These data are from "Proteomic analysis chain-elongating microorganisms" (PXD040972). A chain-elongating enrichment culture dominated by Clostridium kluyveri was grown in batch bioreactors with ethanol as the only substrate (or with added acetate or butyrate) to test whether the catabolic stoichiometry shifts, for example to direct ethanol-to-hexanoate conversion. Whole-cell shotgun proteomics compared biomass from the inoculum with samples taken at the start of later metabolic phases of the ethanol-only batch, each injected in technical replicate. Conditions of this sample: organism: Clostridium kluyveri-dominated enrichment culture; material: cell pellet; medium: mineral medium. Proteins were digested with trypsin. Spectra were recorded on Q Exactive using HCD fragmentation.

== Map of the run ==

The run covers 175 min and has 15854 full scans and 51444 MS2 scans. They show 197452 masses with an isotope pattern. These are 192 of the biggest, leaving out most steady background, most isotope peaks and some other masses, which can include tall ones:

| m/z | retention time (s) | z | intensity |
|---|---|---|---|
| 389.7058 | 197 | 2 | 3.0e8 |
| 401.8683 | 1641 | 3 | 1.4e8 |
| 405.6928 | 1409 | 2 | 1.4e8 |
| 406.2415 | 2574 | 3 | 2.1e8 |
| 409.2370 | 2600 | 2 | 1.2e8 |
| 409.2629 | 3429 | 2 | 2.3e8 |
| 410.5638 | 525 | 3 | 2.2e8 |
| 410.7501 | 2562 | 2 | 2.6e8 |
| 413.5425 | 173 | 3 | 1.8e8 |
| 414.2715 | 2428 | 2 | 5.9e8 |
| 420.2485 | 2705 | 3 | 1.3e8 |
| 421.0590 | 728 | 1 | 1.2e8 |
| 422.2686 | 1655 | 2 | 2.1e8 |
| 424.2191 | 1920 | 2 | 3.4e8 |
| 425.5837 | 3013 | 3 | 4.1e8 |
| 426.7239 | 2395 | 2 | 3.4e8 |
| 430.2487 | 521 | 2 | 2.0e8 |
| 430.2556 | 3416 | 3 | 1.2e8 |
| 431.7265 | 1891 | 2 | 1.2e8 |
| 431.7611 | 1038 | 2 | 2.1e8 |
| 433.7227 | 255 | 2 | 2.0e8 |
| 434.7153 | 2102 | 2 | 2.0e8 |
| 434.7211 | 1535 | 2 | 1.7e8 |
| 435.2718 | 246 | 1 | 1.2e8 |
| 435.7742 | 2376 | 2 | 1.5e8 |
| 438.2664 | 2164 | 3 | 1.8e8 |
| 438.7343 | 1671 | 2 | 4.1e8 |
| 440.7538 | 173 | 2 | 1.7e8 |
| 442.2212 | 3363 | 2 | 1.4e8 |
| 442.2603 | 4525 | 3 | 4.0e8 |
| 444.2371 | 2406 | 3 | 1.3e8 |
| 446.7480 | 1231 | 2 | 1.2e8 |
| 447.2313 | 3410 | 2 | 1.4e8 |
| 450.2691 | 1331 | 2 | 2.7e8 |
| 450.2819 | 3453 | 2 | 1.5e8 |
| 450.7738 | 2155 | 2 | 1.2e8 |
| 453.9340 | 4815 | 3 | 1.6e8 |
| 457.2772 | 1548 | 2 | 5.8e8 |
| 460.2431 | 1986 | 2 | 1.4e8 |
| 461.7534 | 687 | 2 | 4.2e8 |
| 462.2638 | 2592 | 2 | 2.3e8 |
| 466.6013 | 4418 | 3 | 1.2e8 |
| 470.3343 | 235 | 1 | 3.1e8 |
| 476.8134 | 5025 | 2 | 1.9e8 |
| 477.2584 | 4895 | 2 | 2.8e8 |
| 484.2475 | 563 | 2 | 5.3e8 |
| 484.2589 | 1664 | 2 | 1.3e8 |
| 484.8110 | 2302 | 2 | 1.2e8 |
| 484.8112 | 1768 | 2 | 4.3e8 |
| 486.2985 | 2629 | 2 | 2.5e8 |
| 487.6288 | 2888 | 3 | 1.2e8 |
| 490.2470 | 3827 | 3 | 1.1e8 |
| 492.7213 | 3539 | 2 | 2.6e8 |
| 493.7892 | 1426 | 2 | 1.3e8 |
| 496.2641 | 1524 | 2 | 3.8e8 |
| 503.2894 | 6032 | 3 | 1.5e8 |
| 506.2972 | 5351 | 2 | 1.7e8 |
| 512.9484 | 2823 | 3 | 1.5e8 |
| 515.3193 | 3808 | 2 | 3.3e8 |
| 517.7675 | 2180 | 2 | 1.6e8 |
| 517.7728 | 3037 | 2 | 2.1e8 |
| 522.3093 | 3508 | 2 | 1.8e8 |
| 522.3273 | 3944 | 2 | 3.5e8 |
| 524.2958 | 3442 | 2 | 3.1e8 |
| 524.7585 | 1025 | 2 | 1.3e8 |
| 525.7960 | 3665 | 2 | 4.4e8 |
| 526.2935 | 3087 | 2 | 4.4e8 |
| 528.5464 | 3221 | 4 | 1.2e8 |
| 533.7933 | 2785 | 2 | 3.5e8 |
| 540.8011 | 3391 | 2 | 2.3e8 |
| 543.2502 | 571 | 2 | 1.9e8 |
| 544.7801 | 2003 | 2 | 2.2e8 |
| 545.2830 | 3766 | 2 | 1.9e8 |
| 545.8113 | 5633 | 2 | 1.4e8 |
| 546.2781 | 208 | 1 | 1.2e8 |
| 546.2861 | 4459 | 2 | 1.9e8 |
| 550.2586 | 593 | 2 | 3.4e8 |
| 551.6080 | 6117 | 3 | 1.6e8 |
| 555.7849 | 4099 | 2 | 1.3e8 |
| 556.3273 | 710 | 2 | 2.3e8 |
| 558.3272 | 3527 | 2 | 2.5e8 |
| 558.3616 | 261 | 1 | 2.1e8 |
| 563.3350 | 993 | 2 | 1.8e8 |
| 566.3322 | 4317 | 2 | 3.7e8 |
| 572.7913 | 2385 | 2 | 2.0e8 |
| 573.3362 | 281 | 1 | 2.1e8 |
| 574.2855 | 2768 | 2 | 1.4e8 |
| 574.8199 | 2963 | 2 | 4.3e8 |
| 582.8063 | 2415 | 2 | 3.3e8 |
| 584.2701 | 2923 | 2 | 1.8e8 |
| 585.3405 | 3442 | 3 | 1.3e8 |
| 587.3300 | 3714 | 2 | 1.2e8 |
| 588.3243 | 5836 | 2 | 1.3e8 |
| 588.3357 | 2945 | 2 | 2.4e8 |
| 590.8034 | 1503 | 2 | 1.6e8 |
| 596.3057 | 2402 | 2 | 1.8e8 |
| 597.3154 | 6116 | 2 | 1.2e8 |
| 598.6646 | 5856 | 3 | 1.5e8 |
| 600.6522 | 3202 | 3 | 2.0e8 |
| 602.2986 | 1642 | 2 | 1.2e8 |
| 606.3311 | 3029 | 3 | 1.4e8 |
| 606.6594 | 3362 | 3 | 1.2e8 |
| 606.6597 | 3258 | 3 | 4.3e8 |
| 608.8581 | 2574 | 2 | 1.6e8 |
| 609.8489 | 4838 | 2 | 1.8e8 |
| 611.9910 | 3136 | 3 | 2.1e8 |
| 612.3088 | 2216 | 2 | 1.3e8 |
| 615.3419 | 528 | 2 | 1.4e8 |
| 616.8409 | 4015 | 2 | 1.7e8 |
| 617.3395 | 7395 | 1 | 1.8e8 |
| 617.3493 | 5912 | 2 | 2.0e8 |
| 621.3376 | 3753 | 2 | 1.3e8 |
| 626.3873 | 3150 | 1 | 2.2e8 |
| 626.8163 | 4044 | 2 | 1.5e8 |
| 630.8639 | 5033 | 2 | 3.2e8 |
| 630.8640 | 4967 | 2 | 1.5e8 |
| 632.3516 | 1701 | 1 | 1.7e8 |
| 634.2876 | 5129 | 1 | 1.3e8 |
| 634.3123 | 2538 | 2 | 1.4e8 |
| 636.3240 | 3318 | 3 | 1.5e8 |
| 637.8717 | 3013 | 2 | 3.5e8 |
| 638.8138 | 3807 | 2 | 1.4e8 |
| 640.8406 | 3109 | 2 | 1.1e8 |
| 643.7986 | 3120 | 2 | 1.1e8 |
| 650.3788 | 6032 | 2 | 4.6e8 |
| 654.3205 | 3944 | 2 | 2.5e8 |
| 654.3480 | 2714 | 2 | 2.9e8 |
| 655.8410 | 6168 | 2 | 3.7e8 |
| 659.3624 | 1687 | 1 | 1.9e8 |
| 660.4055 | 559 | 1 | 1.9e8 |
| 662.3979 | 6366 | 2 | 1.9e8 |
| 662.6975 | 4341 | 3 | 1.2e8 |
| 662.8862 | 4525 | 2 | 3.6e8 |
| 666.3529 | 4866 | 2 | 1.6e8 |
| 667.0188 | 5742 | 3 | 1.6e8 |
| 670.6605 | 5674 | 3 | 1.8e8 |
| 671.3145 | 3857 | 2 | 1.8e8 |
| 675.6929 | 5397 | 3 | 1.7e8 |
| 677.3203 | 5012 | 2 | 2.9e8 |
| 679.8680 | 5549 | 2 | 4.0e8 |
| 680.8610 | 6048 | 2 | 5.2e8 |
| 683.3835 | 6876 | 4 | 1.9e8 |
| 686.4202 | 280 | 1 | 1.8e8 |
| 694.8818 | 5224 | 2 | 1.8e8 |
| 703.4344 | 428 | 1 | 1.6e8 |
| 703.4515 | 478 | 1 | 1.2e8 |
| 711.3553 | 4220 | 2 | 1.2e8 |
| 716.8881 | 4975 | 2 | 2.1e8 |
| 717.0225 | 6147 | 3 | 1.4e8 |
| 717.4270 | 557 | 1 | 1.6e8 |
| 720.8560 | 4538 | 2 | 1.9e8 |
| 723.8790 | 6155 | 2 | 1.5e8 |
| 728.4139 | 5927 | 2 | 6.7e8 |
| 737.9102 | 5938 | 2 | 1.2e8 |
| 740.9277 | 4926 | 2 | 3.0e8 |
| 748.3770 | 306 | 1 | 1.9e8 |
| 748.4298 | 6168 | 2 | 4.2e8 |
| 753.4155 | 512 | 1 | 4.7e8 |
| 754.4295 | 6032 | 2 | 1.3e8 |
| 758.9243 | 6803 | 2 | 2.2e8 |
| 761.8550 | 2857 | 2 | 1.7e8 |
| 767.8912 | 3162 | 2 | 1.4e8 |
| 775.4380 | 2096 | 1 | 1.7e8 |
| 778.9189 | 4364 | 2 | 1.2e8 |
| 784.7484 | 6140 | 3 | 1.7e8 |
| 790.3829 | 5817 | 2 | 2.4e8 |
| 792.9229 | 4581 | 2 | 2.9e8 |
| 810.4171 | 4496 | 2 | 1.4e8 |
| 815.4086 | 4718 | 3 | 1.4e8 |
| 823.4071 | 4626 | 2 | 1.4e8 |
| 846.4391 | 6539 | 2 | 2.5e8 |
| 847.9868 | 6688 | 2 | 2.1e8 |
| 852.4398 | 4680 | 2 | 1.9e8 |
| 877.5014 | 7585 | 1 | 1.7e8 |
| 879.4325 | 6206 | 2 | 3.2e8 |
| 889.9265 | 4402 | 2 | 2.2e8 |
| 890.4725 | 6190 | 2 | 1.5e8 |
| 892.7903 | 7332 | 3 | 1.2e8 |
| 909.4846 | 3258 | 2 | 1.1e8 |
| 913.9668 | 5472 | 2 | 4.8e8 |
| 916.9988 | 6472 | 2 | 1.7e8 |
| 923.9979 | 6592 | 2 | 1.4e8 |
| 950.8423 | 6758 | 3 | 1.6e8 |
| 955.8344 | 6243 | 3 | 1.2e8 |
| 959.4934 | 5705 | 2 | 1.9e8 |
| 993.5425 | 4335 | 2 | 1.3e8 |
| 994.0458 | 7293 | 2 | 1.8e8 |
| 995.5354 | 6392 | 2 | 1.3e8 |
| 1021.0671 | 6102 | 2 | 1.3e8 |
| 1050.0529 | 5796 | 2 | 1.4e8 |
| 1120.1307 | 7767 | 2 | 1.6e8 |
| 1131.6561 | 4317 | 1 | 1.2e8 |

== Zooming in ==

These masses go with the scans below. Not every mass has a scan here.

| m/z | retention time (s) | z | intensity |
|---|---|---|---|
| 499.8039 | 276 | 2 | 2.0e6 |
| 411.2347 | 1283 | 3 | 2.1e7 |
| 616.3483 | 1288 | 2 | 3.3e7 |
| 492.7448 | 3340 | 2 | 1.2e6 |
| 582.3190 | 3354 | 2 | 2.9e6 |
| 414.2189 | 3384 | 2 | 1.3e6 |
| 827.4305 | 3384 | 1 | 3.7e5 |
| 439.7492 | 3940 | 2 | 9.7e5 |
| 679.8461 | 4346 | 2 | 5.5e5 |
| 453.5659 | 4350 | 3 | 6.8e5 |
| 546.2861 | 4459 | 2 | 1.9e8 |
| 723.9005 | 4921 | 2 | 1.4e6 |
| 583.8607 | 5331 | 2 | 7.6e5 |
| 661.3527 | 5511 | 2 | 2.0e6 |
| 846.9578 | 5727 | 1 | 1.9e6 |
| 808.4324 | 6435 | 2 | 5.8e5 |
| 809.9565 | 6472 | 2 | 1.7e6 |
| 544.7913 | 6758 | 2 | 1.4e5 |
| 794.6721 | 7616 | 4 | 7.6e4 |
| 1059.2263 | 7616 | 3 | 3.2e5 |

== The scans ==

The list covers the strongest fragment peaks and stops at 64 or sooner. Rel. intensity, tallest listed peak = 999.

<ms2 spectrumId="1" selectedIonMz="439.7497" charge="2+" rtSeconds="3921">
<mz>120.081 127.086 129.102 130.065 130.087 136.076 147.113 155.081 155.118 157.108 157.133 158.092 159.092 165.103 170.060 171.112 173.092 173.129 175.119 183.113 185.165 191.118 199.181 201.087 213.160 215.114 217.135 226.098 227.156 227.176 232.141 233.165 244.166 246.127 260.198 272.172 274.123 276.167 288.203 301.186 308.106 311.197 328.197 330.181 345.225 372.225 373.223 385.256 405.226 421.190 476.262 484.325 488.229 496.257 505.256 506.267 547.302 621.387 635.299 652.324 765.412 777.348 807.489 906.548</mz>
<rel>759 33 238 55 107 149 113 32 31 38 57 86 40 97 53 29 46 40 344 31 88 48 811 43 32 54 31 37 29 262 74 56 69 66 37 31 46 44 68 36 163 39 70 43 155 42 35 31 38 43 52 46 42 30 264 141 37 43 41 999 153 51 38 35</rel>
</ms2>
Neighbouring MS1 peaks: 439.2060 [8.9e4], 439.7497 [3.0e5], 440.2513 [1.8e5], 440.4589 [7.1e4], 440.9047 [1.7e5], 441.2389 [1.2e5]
Candidate: IIFC(cam)IGR
Estimated confidence: good
Interpreted peaks: 120.081: immonium F; 157.108: y1-18; 158.092: y1-17; 171.112: internal IG; 175.119: y1; 199.181: a2; 215.114: y2-17; 227.176: b2; 232.141: y2; 246.127: internal C(cam)I-28; 274.123: internal C(cam)I; 308.106: internal FC(cam); 328.197: y3-17; 345.225: y3; 421.190: internal IFC(cam); 488.229: y4-17; 505.256: y4; 635.299: y5-17; 652.324: y5; 765.412: y6

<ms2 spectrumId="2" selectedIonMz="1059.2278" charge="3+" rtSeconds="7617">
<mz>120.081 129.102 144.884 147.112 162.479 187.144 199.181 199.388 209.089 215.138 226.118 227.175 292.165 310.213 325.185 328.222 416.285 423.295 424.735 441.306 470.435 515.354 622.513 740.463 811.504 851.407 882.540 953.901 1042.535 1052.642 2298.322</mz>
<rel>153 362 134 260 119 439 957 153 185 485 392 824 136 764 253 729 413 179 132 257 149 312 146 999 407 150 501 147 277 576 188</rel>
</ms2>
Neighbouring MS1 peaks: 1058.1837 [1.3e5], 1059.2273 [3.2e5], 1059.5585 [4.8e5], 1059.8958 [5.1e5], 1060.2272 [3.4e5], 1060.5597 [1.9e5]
Candidate: ILTLLDDMEETLYKEC(cam)GVGLAAPQVGVLK
Estimated confidence: good
Interpreted peaks: 129.102: y1-18; 147.112: y1; 187.144: internal LT-28; 199.181: a2; 215.138: internal LT; 226.118: internal PQ; 227.175: b2; 292.165: internal YK; 310.213: b3-18; 325.185: internal PQV; 328.222: b3; 416.285: y4; 423.295: b4-18; 441.306: b4; 515.354: y5; 740.463: y7; 811.504: y8; 882.540: y9; 1052.642: y11

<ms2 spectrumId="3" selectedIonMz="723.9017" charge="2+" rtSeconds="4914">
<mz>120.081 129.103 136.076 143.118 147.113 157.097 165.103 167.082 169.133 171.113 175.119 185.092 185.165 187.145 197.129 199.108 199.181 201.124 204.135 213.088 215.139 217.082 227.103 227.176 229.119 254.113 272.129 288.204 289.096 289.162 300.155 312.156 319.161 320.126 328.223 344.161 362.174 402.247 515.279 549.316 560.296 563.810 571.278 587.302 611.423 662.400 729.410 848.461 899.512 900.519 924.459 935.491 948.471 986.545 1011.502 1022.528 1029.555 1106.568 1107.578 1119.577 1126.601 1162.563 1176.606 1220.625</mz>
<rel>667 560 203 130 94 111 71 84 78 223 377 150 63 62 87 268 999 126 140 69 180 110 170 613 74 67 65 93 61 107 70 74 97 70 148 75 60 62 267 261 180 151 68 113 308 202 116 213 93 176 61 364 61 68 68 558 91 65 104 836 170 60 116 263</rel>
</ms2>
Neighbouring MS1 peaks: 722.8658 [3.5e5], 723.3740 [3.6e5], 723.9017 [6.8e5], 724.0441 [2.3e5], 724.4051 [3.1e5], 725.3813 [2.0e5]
Candidate: LITPSSGEIFINR
Estimated confidence: firm
Interpreted peaks: 120.081: immonium F; 157.097: internal PS-28; 167.082: internal PS-18; 171.113: internal TP-28; 175.119: y1; 185.092: internal PS; 187.145: internal IT-28; 197.129: internal IT-18; 199.108: internal TP; 199.181: a2; 215.139: internal IT; 227.176: b2; 289.162: y2; 300.155: internal GEI; 328.223: b3; 402.247: y3; 549.316: y4; 560.296: y10^2; 662.400: y5; 848.461: y7; 935.491: y8; 1022.528: y9; 1119.577: y10; 1220.625: y11
Probably co-isolated: KSEELPYTISEFTKPVDGK/3 at m/z 723.38, with 147.113: y1; 204.135: y2; 319.161: y3; 515.279: y5; 587.302: b5; 948.471: b8

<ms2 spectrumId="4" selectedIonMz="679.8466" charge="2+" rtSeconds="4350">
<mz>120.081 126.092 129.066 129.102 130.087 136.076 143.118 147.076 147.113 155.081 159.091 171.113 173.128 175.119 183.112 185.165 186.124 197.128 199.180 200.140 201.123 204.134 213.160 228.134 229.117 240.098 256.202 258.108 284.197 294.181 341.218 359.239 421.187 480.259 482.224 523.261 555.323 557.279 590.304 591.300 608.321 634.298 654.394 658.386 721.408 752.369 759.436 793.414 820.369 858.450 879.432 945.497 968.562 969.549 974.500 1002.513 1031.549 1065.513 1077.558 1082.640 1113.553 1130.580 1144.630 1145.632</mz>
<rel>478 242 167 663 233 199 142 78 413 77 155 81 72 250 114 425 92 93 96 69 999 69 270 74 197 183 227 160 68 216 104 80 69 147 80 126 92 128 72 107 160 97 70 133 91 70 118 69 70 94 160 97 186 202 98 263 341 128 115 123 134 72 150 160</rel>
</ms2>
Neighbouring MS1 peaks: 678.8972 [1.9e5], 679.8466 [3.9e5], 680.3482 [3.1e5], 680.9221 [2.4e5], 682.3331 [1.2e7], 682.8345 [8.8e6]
Candidate: DLQGSHIQWFK
Estimated confidence: firm
Interpreted peaks: 120.081: immonium F; 129.102: y1-18; 130.087: y1-17; 147.113: y1; 159.091: immonium W; 201.123: a2; 229.117: b2; 294.181: y2; 480.259: y3; 557.279: y9-17^2; 591.300: y4-17; 608.321: y4; 721.408: y5; 858.450: y6; 879.432: b8; 945.497: y7; 1002.513: y8; 1065.513: b9; 1113.553: y9-17; 1130.580: y9

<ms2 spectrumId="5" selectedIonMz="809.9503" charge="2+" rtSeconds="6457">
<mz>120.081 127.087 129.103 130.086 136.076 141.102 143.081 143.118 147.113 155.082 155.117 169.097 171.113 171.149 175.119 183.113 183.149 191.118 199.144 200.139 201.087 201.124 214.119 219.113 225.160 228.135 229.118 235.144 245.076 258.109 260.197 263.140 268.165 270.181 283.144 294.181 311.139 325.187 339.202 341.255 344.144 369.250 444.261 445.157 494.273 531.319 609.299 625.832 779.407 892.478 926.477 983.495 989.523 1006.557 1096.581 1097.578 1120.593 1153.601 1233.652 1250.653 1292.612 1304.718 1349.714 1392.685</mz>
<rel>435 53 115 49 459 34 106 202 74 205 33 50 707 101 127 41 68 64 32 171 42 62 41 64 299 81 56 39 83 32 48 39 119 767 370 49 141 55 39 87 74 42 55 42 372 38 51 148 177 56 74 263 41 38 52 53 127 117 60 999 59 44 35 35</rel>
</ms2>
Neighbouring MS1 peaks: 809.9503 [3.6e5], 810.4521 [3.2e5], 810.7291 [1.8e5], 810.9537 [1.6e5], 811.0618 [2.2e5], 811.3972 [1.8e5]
Candidate: VAVVPGLGFGIDGYVR
Estimated confidence: firm
Interpreted peaks: 120.081: immonium F; 127.087: internal PG-28; 136.076: immonium Y; 143.118: a2; 155.082: internal PG; 171.113: b2; 171.149: internal VV-28; 175.119: y1; 199.144: internal VV; 201.124: internal ID-28; 228.135: internal GLG; 229.118: internal ID; 235.144: internal YV-28; 263.140: internal YV; 268.165: internal PGL; 270.181: b3; 325.187: internal PGLG; 341.255: a4; 369.250: b4; 494.273: y4; 609.299: y5; 625.832: y12^2; 779.407: y7; 926.477: y8; 983.495: y9; 1096.581: y10; 1097.578: y10 M+1; 1153.601: y11; 1250.653: y12; 1349.714: y13

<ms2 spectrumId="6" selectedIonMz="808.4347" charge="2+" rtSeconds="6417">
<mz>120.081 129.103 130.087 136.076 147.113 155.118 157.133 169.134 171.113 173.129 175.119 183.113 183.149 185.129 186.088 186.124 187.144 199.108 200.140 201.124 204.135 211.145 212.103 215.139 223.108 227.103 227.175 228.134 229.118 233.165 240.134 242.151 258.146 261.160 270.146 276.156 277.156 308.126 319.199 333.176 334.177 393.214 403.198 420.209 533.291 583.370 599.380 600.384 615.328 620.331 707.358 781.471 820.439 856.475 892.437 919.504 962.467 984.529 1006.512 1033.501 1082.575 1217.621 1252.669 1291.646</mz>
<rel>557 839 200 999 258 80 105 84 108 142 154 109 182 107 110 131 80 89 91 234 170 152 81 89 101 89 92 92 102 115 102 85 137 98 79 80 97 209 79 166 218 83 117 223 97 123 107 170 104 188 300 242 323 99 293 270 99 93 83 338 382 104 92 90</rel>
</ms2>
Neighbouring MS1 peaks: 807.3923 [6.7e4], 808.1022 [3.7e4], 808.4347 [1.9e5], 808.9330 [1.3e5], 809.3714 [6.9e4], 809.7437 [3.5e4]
Candidate: LSYGLYVISSISEGK
Estimated confidence: firm
Interpreted peaks: 129.103: y1-18; 130.087: y1-17; 136.076: immonium Y; 147.113: y1; 173.129: a2; 183.113: b2-18; 186.124: y2-18; 201.124: b2; 204.135: y2; 308.126: internal SYG; 333.176: y3; 334.177: internal YGL; 403.198: b4-18; 420.209: y4; 533.291: y5; 620.331: y6; 707.358: y7; 820.439: y8; 919.504: y9; 1082.575: y10; 1252.669: y12

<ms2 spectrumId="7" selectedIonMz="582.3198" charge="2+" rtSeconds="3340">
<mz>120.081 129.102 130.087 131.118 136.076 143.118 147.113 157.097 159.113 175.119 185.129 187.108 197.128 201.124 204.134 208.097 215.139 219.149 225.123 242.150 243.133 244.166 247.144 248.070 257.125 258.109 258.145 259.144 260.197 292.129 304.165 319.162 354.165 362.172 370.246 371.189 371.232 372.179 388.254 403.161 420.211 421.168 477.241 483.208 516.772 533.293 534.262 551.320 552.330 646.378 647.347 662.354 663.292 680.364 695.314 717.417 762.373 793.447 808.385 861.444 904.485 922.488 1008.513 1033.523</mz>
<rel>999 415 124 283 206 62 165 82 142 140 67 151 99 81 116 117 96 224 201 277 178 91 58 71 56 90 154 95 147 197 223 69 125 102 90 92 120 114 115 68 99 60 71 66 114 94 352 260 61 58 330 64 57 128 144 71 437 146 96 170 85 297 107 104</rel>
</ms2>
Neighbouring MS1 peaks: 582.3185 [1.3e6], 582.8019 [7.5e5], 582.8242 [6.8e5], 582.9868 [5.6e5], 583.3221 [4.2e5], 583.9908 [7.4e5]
Candidate: IQELEYQLK
Estimated confidence: firm
Interpreted peaks: 129.102: y1-18; 130.087: y1-17; 136.076: immonium Y; 147.113: y1; 225.123: b2-17; 242.150: b2; 260.197: y2; 354.165: b3-17; 370.246: y3-18; 371.189: b3; 371.232: y3-17; 372.179: internal ELE; 388.254: y3; 516.772: y8-18^2; 551.320: y4; 662.354: y5-18; 680.364: y5; 793.447: y6; 904.485: y7-18; 922.488: y7; 1033.523: y8-17
Probably co-isolated: RKEM(ox)LQDIAILTDGK/3 at m/z 582.99, with 204.134: y2; 319.162: y3; 420.211: y4; 533.293: y5; 646.378: y6; 717.417: y7

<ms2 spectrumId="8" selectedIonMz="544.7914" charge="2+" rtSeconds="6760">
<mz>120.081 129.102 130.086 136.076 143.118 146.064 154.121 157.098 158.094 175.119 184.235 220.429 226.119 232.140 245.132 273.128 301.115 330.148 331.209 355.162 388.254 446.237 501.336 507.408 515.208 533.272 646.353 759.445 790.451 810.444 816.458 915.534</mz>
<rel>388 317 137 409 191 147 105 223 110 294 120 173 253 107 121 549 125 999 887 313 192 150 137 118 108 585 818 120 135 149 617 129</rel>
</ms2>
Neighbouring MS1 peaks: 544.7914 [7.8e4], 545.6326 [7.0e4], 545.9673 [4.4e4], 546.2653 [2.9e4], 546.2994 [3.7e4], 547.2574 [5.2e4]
Candidate: (ac)-MVGLLSDVGR
Estimated confidence: firm
Interpreted peaks: 129.102: internal VG-28; 146.064: a1; 157.098: internal VG; 158.094: y1-17; 175.119: y1; 232.140: y2; 245.132: a2; 273.128: b2; 330.148: b3; 331.209: y3; 446.237: y4; 533.272: y5; 646.353: y6; 759.445: y7; 816.458: y8; 915.534: y9

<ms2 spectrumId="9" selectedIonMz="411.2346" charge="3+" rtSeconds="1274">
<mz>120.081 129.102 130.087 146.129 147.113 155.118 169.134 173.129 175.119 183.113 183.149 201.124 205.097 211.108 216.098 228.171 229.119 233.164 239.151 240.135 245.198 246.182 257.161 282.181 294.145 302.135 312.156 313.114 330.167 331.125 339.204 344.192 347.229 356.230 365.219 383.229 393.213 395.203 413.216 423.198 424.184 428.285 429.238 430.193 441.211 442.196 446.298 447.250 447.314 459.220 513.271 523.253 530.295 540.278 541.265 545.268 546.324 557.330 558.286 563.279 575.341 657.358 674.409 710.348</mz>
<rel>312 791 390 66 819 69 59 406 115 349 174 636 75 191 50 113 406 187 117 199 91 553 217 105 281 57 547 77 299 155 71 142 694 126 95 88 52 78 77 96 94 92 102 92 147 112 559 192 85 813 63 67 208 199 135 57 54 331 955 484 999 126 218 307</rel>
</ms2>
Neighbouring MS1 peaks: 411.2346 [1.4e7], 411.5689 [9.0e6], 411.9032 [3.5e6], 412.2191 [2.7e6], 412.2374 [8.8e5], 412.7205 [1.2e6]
Candidate: KQSDVVEVTVK
Estimated confidence: firm
Interpreted peaks: 120.081: b2-18^2; 129.102: y1-18; 130.087: y1-17; 147.113: y1; 173.129: internal VT-28; 183.113: internal VT-18; 201.124: internal VT; 211.108: internal VE-18; 216.098: internal QS; 228.171: y2-18; 229.119: internal VE; 239.151: b2-18; 240.135: b2-17; 246.182: y2; 257.161: b2; 302.135: internal SDV; 312.156: internal EVT-18; 313.114: internal QSD-18; 330.167: internal EVT; 331.125: internal QSD; 344.192: b3; 347.229: y3; 428.285: y4-18; 430.193: internal QSDV; 441.211: b4-18; 442.196: b4-17; 446.298: y4; 459.220: b4; 530.295: a5; 540.278: b5-18; 541.265: b5-17; 557.330: y5-18; 558.286: b5; 575.341: y5; 657.358: b6; 674.409: y6

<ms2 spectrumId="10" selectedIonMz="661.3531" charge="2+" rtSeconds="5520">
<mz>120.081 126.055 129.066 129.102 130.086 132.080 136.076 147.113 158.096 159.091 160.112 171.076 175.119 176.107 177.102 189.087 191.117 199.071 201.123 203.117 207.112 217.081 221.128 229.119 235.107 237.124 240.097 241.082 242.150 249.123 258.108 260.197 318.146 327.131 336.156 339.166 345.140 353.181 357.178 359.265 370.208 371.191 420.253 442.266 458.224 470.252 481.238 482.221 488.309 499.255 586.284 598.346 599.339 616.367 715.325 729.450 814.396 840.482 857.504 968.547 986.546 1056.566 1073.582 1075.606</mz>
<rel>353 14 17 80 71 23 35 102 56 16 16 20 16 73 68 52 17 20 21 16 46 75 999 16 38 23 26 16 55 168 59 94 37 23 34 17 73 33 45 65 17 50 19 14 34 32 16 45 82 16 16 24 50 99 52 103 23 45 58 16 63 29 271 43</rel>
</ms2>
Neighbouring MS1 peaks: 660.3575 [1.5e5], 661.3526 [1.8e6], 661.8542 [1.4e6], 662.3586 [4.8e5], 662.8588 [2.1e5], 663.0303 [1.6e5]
Candidate: TFSEQLQEVLK
Estimated confidence: firm
Interpreted peaks: 120.081: immonium F; 129.102: y1-18; 130.086: y1-17; 147.113: y1; 189.087: internal SE-28; 199.071: internal SE-18; 201.123: internal EV-28; 207.112: internal FS-28; 217.081: internal SE; 221.128: a2; 229.119: internal EV; 235.107: internal FS; 240.097: internal EQ-18; 242.150: internal QL; 249.123: b2; 258.108: internal EQ; 260.197: y2; 318.146: b3-18; 327.131: internal SEQ-18; 336.156: b3; 339.166: internal QEV-18; 345.140: internal SEQ; 353.181: internal EQL-18; 357.178: internal QEV; 359.265: y3; 370.208: internal QLQ; 371.191: internal EQL; 420.253: y7-18^2; 458.224: internal SEQL; 488.309: y4; 599.339: y5-17; 616.367: y5; 729.450: y6; 840.482: y7-17; 857.504: y7; 968.547: y8-18; 986.546: y8; 1056.566: y9-17; 1073.582: y9

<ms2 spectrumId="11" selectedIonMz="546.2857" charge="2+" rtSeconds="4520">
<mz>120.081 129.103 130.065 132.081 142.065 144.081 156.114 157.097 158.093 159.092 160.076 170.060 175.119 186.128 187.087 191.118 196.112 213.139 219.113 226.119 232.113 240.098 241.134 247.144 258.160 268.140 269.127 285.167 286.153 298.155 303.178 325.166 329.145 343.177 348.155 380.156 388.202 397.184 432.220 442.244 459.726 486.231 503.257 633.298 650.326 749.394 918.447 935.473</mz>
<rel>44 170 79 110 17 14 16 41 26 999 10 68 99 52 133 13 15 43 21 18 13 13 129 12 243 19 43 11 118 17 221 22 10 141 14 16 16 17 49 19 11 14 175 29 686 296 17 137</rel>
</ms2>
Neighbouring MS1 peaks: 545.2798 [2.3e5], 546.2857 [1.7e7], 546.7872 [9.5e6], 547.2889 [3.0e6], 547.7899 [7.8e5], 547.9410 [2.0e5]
Candidate: GVWVFAEQR
Estimated confidence: firm
Interpreted peaks: 120.081: immonium F; 129.103: a2; 157.097: b2; 158.093: y1-17; 159.092: immonium W; 175.119: y1; 191.118: internal FA-28; 219.113: internal FA; 247.144: internal VF; 285.167: y2-18; 286.153: y2-17; 303.178: y2; 325.166: b3-18; 329.145: internal AEQ; 343.177: b3; 348.155: internal FAE; 432.220: y3; 442.244: b4; 459.726: y7-17^2; 486.231: y4-17; 503.257: y4; 633.298: y5-17; 650.326: y5; 749.394: y6; 918.447: y7-17; 935.473: y7

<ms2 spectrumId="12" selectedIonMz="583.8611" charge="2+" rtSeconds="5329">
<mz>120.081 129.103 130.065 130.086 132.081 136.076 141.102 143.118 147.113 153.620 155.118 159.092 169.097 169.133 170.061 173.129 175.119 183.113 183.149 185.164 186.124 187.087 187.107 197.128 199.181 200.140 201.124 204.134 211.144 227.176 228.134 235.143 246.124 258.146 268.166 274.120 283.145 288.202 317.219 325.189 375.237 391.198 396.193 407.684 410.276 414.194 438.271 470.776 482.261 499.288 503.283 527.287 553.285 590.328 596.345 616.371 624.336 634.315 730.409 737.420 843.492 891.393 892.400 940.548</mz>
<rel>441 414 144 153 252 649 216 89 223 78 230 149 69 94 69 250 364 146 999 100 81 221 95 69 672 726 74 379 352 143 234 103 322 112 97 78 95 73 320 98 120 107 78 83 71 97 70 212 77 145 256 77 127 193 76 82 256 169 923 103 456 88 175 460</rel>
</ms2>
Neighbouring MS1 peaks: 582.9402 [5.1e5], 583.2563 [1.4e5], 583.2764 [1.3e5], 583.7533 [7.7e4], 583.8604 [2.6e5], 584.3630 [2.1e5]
Candidate: IIPLGGLGEIGK
Estimated confidence: firm
Interpreted peaks: 129.103: y1-18; 130.086: y1-17; 147.113: y1; 186.124: y2-18; 187.107: y2-17; 199.181: a2; 204.134: y2; 227.176: b2; 228.134: internal LGG; 268.166: internal PLG; 317.219: y3; 325.189: internal PLGG; 438.271: internal PLGGL; 470.776: y10^2; 503.283: y5; 616.371: y6; 730.409: y8; 843.492: y9; 940.548: y10

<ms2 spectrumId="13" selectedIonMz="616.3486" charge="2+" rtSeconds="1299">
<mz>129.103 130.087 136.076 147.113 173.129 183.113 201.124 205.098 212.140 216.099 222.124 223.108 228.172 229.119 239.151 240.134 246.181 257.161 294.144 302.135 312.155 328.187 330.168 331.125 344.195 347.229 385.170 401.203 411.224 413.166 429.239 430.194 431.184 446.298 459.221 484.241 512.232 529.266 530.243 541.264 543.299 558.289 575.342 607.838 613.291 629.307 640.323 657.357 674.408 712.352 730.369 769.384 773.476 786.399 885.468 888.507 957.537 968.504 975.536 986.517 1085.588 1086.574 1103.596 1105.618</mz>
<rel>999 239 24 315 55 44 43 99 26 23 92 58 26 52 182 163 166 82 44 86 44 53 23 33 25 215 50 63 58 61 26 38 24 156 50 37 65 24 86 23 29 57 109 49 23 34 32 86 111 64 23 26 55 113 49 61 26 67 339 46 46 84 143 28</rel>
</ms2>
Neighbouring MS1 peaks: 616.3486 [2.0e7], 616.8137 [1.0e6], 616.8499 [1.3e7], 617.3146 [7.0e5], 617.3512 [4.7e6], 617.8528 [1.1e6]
Same neutral mass as scan 9, at another charge and at about the same time. Recurring here: that scan's b5, b6, y1, y2, y3, y4, y5 and y6.
Candidate: KQSDVVEVTVK
Estimated confidence: firm
Interpreted peaks: 129.103: y1-18; 130.087: y1-17; 147.113: y1; 173.129: internal VT-28; 183.113: internal VT-18; 201.124: internal VT; 216.099: internal QS; 228.172: y2-18; 229.119: internal VE; 239.151: b2-18; 240.134: b2-17; 246.181: y2; 257.161: b2; 302.135: internal SDV; 312.155: internal EVT-18; 328.187: internal VVE; 330.168: internal EVT; 331.125: internal QSD; 344.195: b3; 347.229: y3; 401.203: internal SDVV; 430.194: internal QSDV; 446.298: y4; 459.221: b4; 541.264: b5-17; 543.299: b10^2; 558.289: b5; 575.342: y5; 607.838: prec-17^2; 657.357: b6; 674.408: y6; 773.476: y7; 786.399: b7; 885.468: b8; 888.507: y8; 968.504: b9-18; 975.536: y9; 986.517: b9; 1085.588: b10; 1086.574: y10-17; 1103.596: y10

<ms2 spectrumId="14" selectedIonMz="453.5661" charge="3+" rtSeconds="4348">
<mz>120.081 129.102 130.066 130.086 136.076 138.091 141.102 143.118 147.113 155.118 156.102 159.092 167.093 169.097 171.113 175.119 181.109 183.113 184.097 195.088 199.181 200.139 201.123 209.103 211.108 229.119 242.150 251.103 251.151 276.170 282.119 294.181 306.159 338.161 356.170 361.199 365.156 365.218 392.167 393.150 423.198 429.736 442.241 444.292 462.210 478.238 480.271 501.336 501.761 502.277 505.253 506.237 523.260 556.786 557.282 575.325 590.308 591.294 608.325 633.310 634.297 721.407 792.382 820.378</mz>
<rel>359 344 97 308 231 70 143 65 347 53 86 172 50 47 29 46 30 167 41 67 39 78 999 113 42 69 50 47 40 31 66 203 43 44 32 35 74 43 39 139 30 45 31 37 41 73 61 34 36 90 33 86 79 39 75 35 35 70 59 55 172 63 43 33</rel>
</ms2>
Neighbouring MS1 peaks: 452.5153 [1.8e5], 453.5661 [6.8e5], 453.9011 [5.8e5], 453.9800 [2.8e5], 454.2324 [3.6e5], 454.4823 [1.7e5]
The same neutral mass as scan 4, in a different charge state and at about the same time. Shared peaks include that scan's b2, y1, y2, y4 and y5.
Candidate: DLQGSHIQWFK
Estimated confidence: firm
Interpreted peaks: 120.081: immonium F; 129.102: y1-18; 130.086: y1-17; 147.113: y1; 159.092: immonium W; 201.123: a2; 211.108: b2-18; 229.119: b2; 242.150: internal LQ; 251.151: internal HI; 276.170: y2-18; 282.119: internal GSH; 294.181: y2; 429.736: y6^2; 501.761: y8^2; 556.786: y9-18^2; 557.282: y9-17^2; 590.308: y4-18; 591.294: y4-17; 608.325: y4; 721.407: y5

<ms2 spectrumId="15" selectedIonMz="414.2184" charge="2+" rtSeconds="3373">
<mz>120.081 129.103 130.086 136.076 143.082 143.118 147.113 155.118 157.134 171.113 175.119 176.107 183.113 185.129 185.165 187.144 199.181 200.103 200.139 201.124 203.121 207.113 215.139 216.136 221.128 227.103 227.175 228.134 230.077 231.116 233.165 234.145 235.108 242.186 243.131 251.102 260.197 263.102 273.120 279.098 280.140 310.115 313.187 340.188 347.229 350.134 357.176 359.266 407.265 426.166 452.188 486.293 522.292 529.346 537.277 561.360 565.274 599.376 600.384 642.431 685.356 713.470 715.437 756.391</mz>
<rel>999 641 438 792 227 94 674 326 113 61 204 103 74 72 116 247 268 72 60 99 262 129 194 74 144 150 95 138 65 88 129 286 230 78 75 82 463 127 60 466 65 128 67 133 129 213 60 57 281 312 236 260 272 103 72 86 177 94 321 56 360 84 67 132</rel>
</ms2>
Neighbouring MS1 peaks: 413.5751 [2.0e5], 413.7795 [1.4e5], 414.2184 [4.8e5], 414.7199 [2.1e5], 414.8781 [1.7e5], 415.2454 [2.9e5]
Candidate: AAYDFLK
Estimated confidence: good
Interpreted peaks: 120.081: immonium F; 129.103: y1-18; 130.086: y1-17; 136.076: immonium Y; 143.082: b2; 147.113: y1; 242.186: y2-18; 260.197: y2; 350.134: internal AYD; 407.265: y3; 426.166: internal YDF; 522.292: y4; 685.356: y5; 756.391: y6

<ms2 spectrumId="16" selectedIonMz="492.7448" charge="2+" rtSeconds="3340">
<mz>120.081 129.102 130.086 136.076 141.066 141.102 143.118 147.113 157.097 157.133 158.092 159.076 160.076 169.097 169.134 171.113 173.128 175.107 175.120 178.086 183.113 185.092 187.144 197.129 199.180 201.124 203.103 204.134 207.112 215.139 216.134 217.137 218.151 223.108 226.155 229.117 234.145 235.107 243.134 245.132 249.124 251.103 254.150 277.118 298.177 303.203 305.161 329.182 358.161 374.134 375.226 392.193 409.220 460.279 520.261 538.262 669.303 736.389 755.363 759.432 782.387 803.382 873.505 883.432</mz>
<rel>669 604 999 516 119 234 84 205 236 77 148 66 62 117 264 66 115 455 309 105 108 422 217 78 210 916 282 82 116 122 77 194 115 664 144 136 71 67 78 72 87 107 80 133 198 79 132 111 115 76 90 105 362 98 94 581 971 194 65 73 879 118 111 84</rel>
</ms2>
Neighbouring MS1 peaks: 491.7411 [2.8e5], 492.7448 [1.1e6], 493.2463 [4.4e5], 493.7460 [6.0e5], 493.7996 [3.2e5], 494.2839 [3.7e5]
Candidate: TTLMESFR
Estimated confidence: firm
Interpreted peaks: 120.081: immonium F; 158.092: y1-17; 175.107: a2; 175.120: y1; 185.092: b2-18; 203.103: b2; 298.177: b3-18; 305.161: y2-17; 392.193: y3-17; 409.220: y3; 538.262: y4; 669.303: y5; 782.387: y6; 883.432: y7

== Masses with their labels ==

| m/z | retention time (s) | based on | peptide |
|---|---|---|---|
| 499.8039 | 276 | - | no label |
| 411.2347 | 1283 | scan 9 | KQSDVVEVTVK |
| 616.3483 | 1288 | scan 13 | KQSDVVEVTVK |
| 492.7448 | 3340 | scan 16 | TTLMESFR |
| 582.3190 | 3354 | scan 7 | IQELEYQLK |
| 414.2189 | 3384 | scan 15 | AAYDFLK |
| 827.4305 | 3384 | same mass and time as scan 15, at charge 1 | AAYDFLK |
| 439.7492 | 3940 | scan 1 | IIFC(cam)IGR |
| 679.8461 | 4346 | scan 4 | DLQGSHIQWFK |
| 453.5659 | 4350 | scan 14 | DLQGSHIQWFK |
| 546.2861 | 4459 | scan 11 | GVWVFAEQR |
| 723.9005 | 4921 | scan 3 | LITPSSGEIFINR |
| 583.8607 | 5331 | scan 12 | IIPLGGLGEIGK |
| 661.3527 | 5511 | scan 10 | TFSEQLQEVLK |
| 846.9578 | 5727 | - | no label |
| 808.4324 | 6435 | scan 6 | LSYGLYVISSISEGK |
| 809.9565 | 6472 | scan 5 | VAVVPGLGFGIDGYVR |
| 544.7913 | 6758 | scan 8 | (ac)-MVGLLSDVGR |
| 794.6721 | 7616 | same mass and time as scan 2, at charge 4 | ILTLLDDMEETLYKEC(cam)GVGLAAPQVGVLK |
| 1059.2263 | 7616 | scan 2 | ILTLLDDMEETLYKEC(cam)GVGLAAPQVGVLK |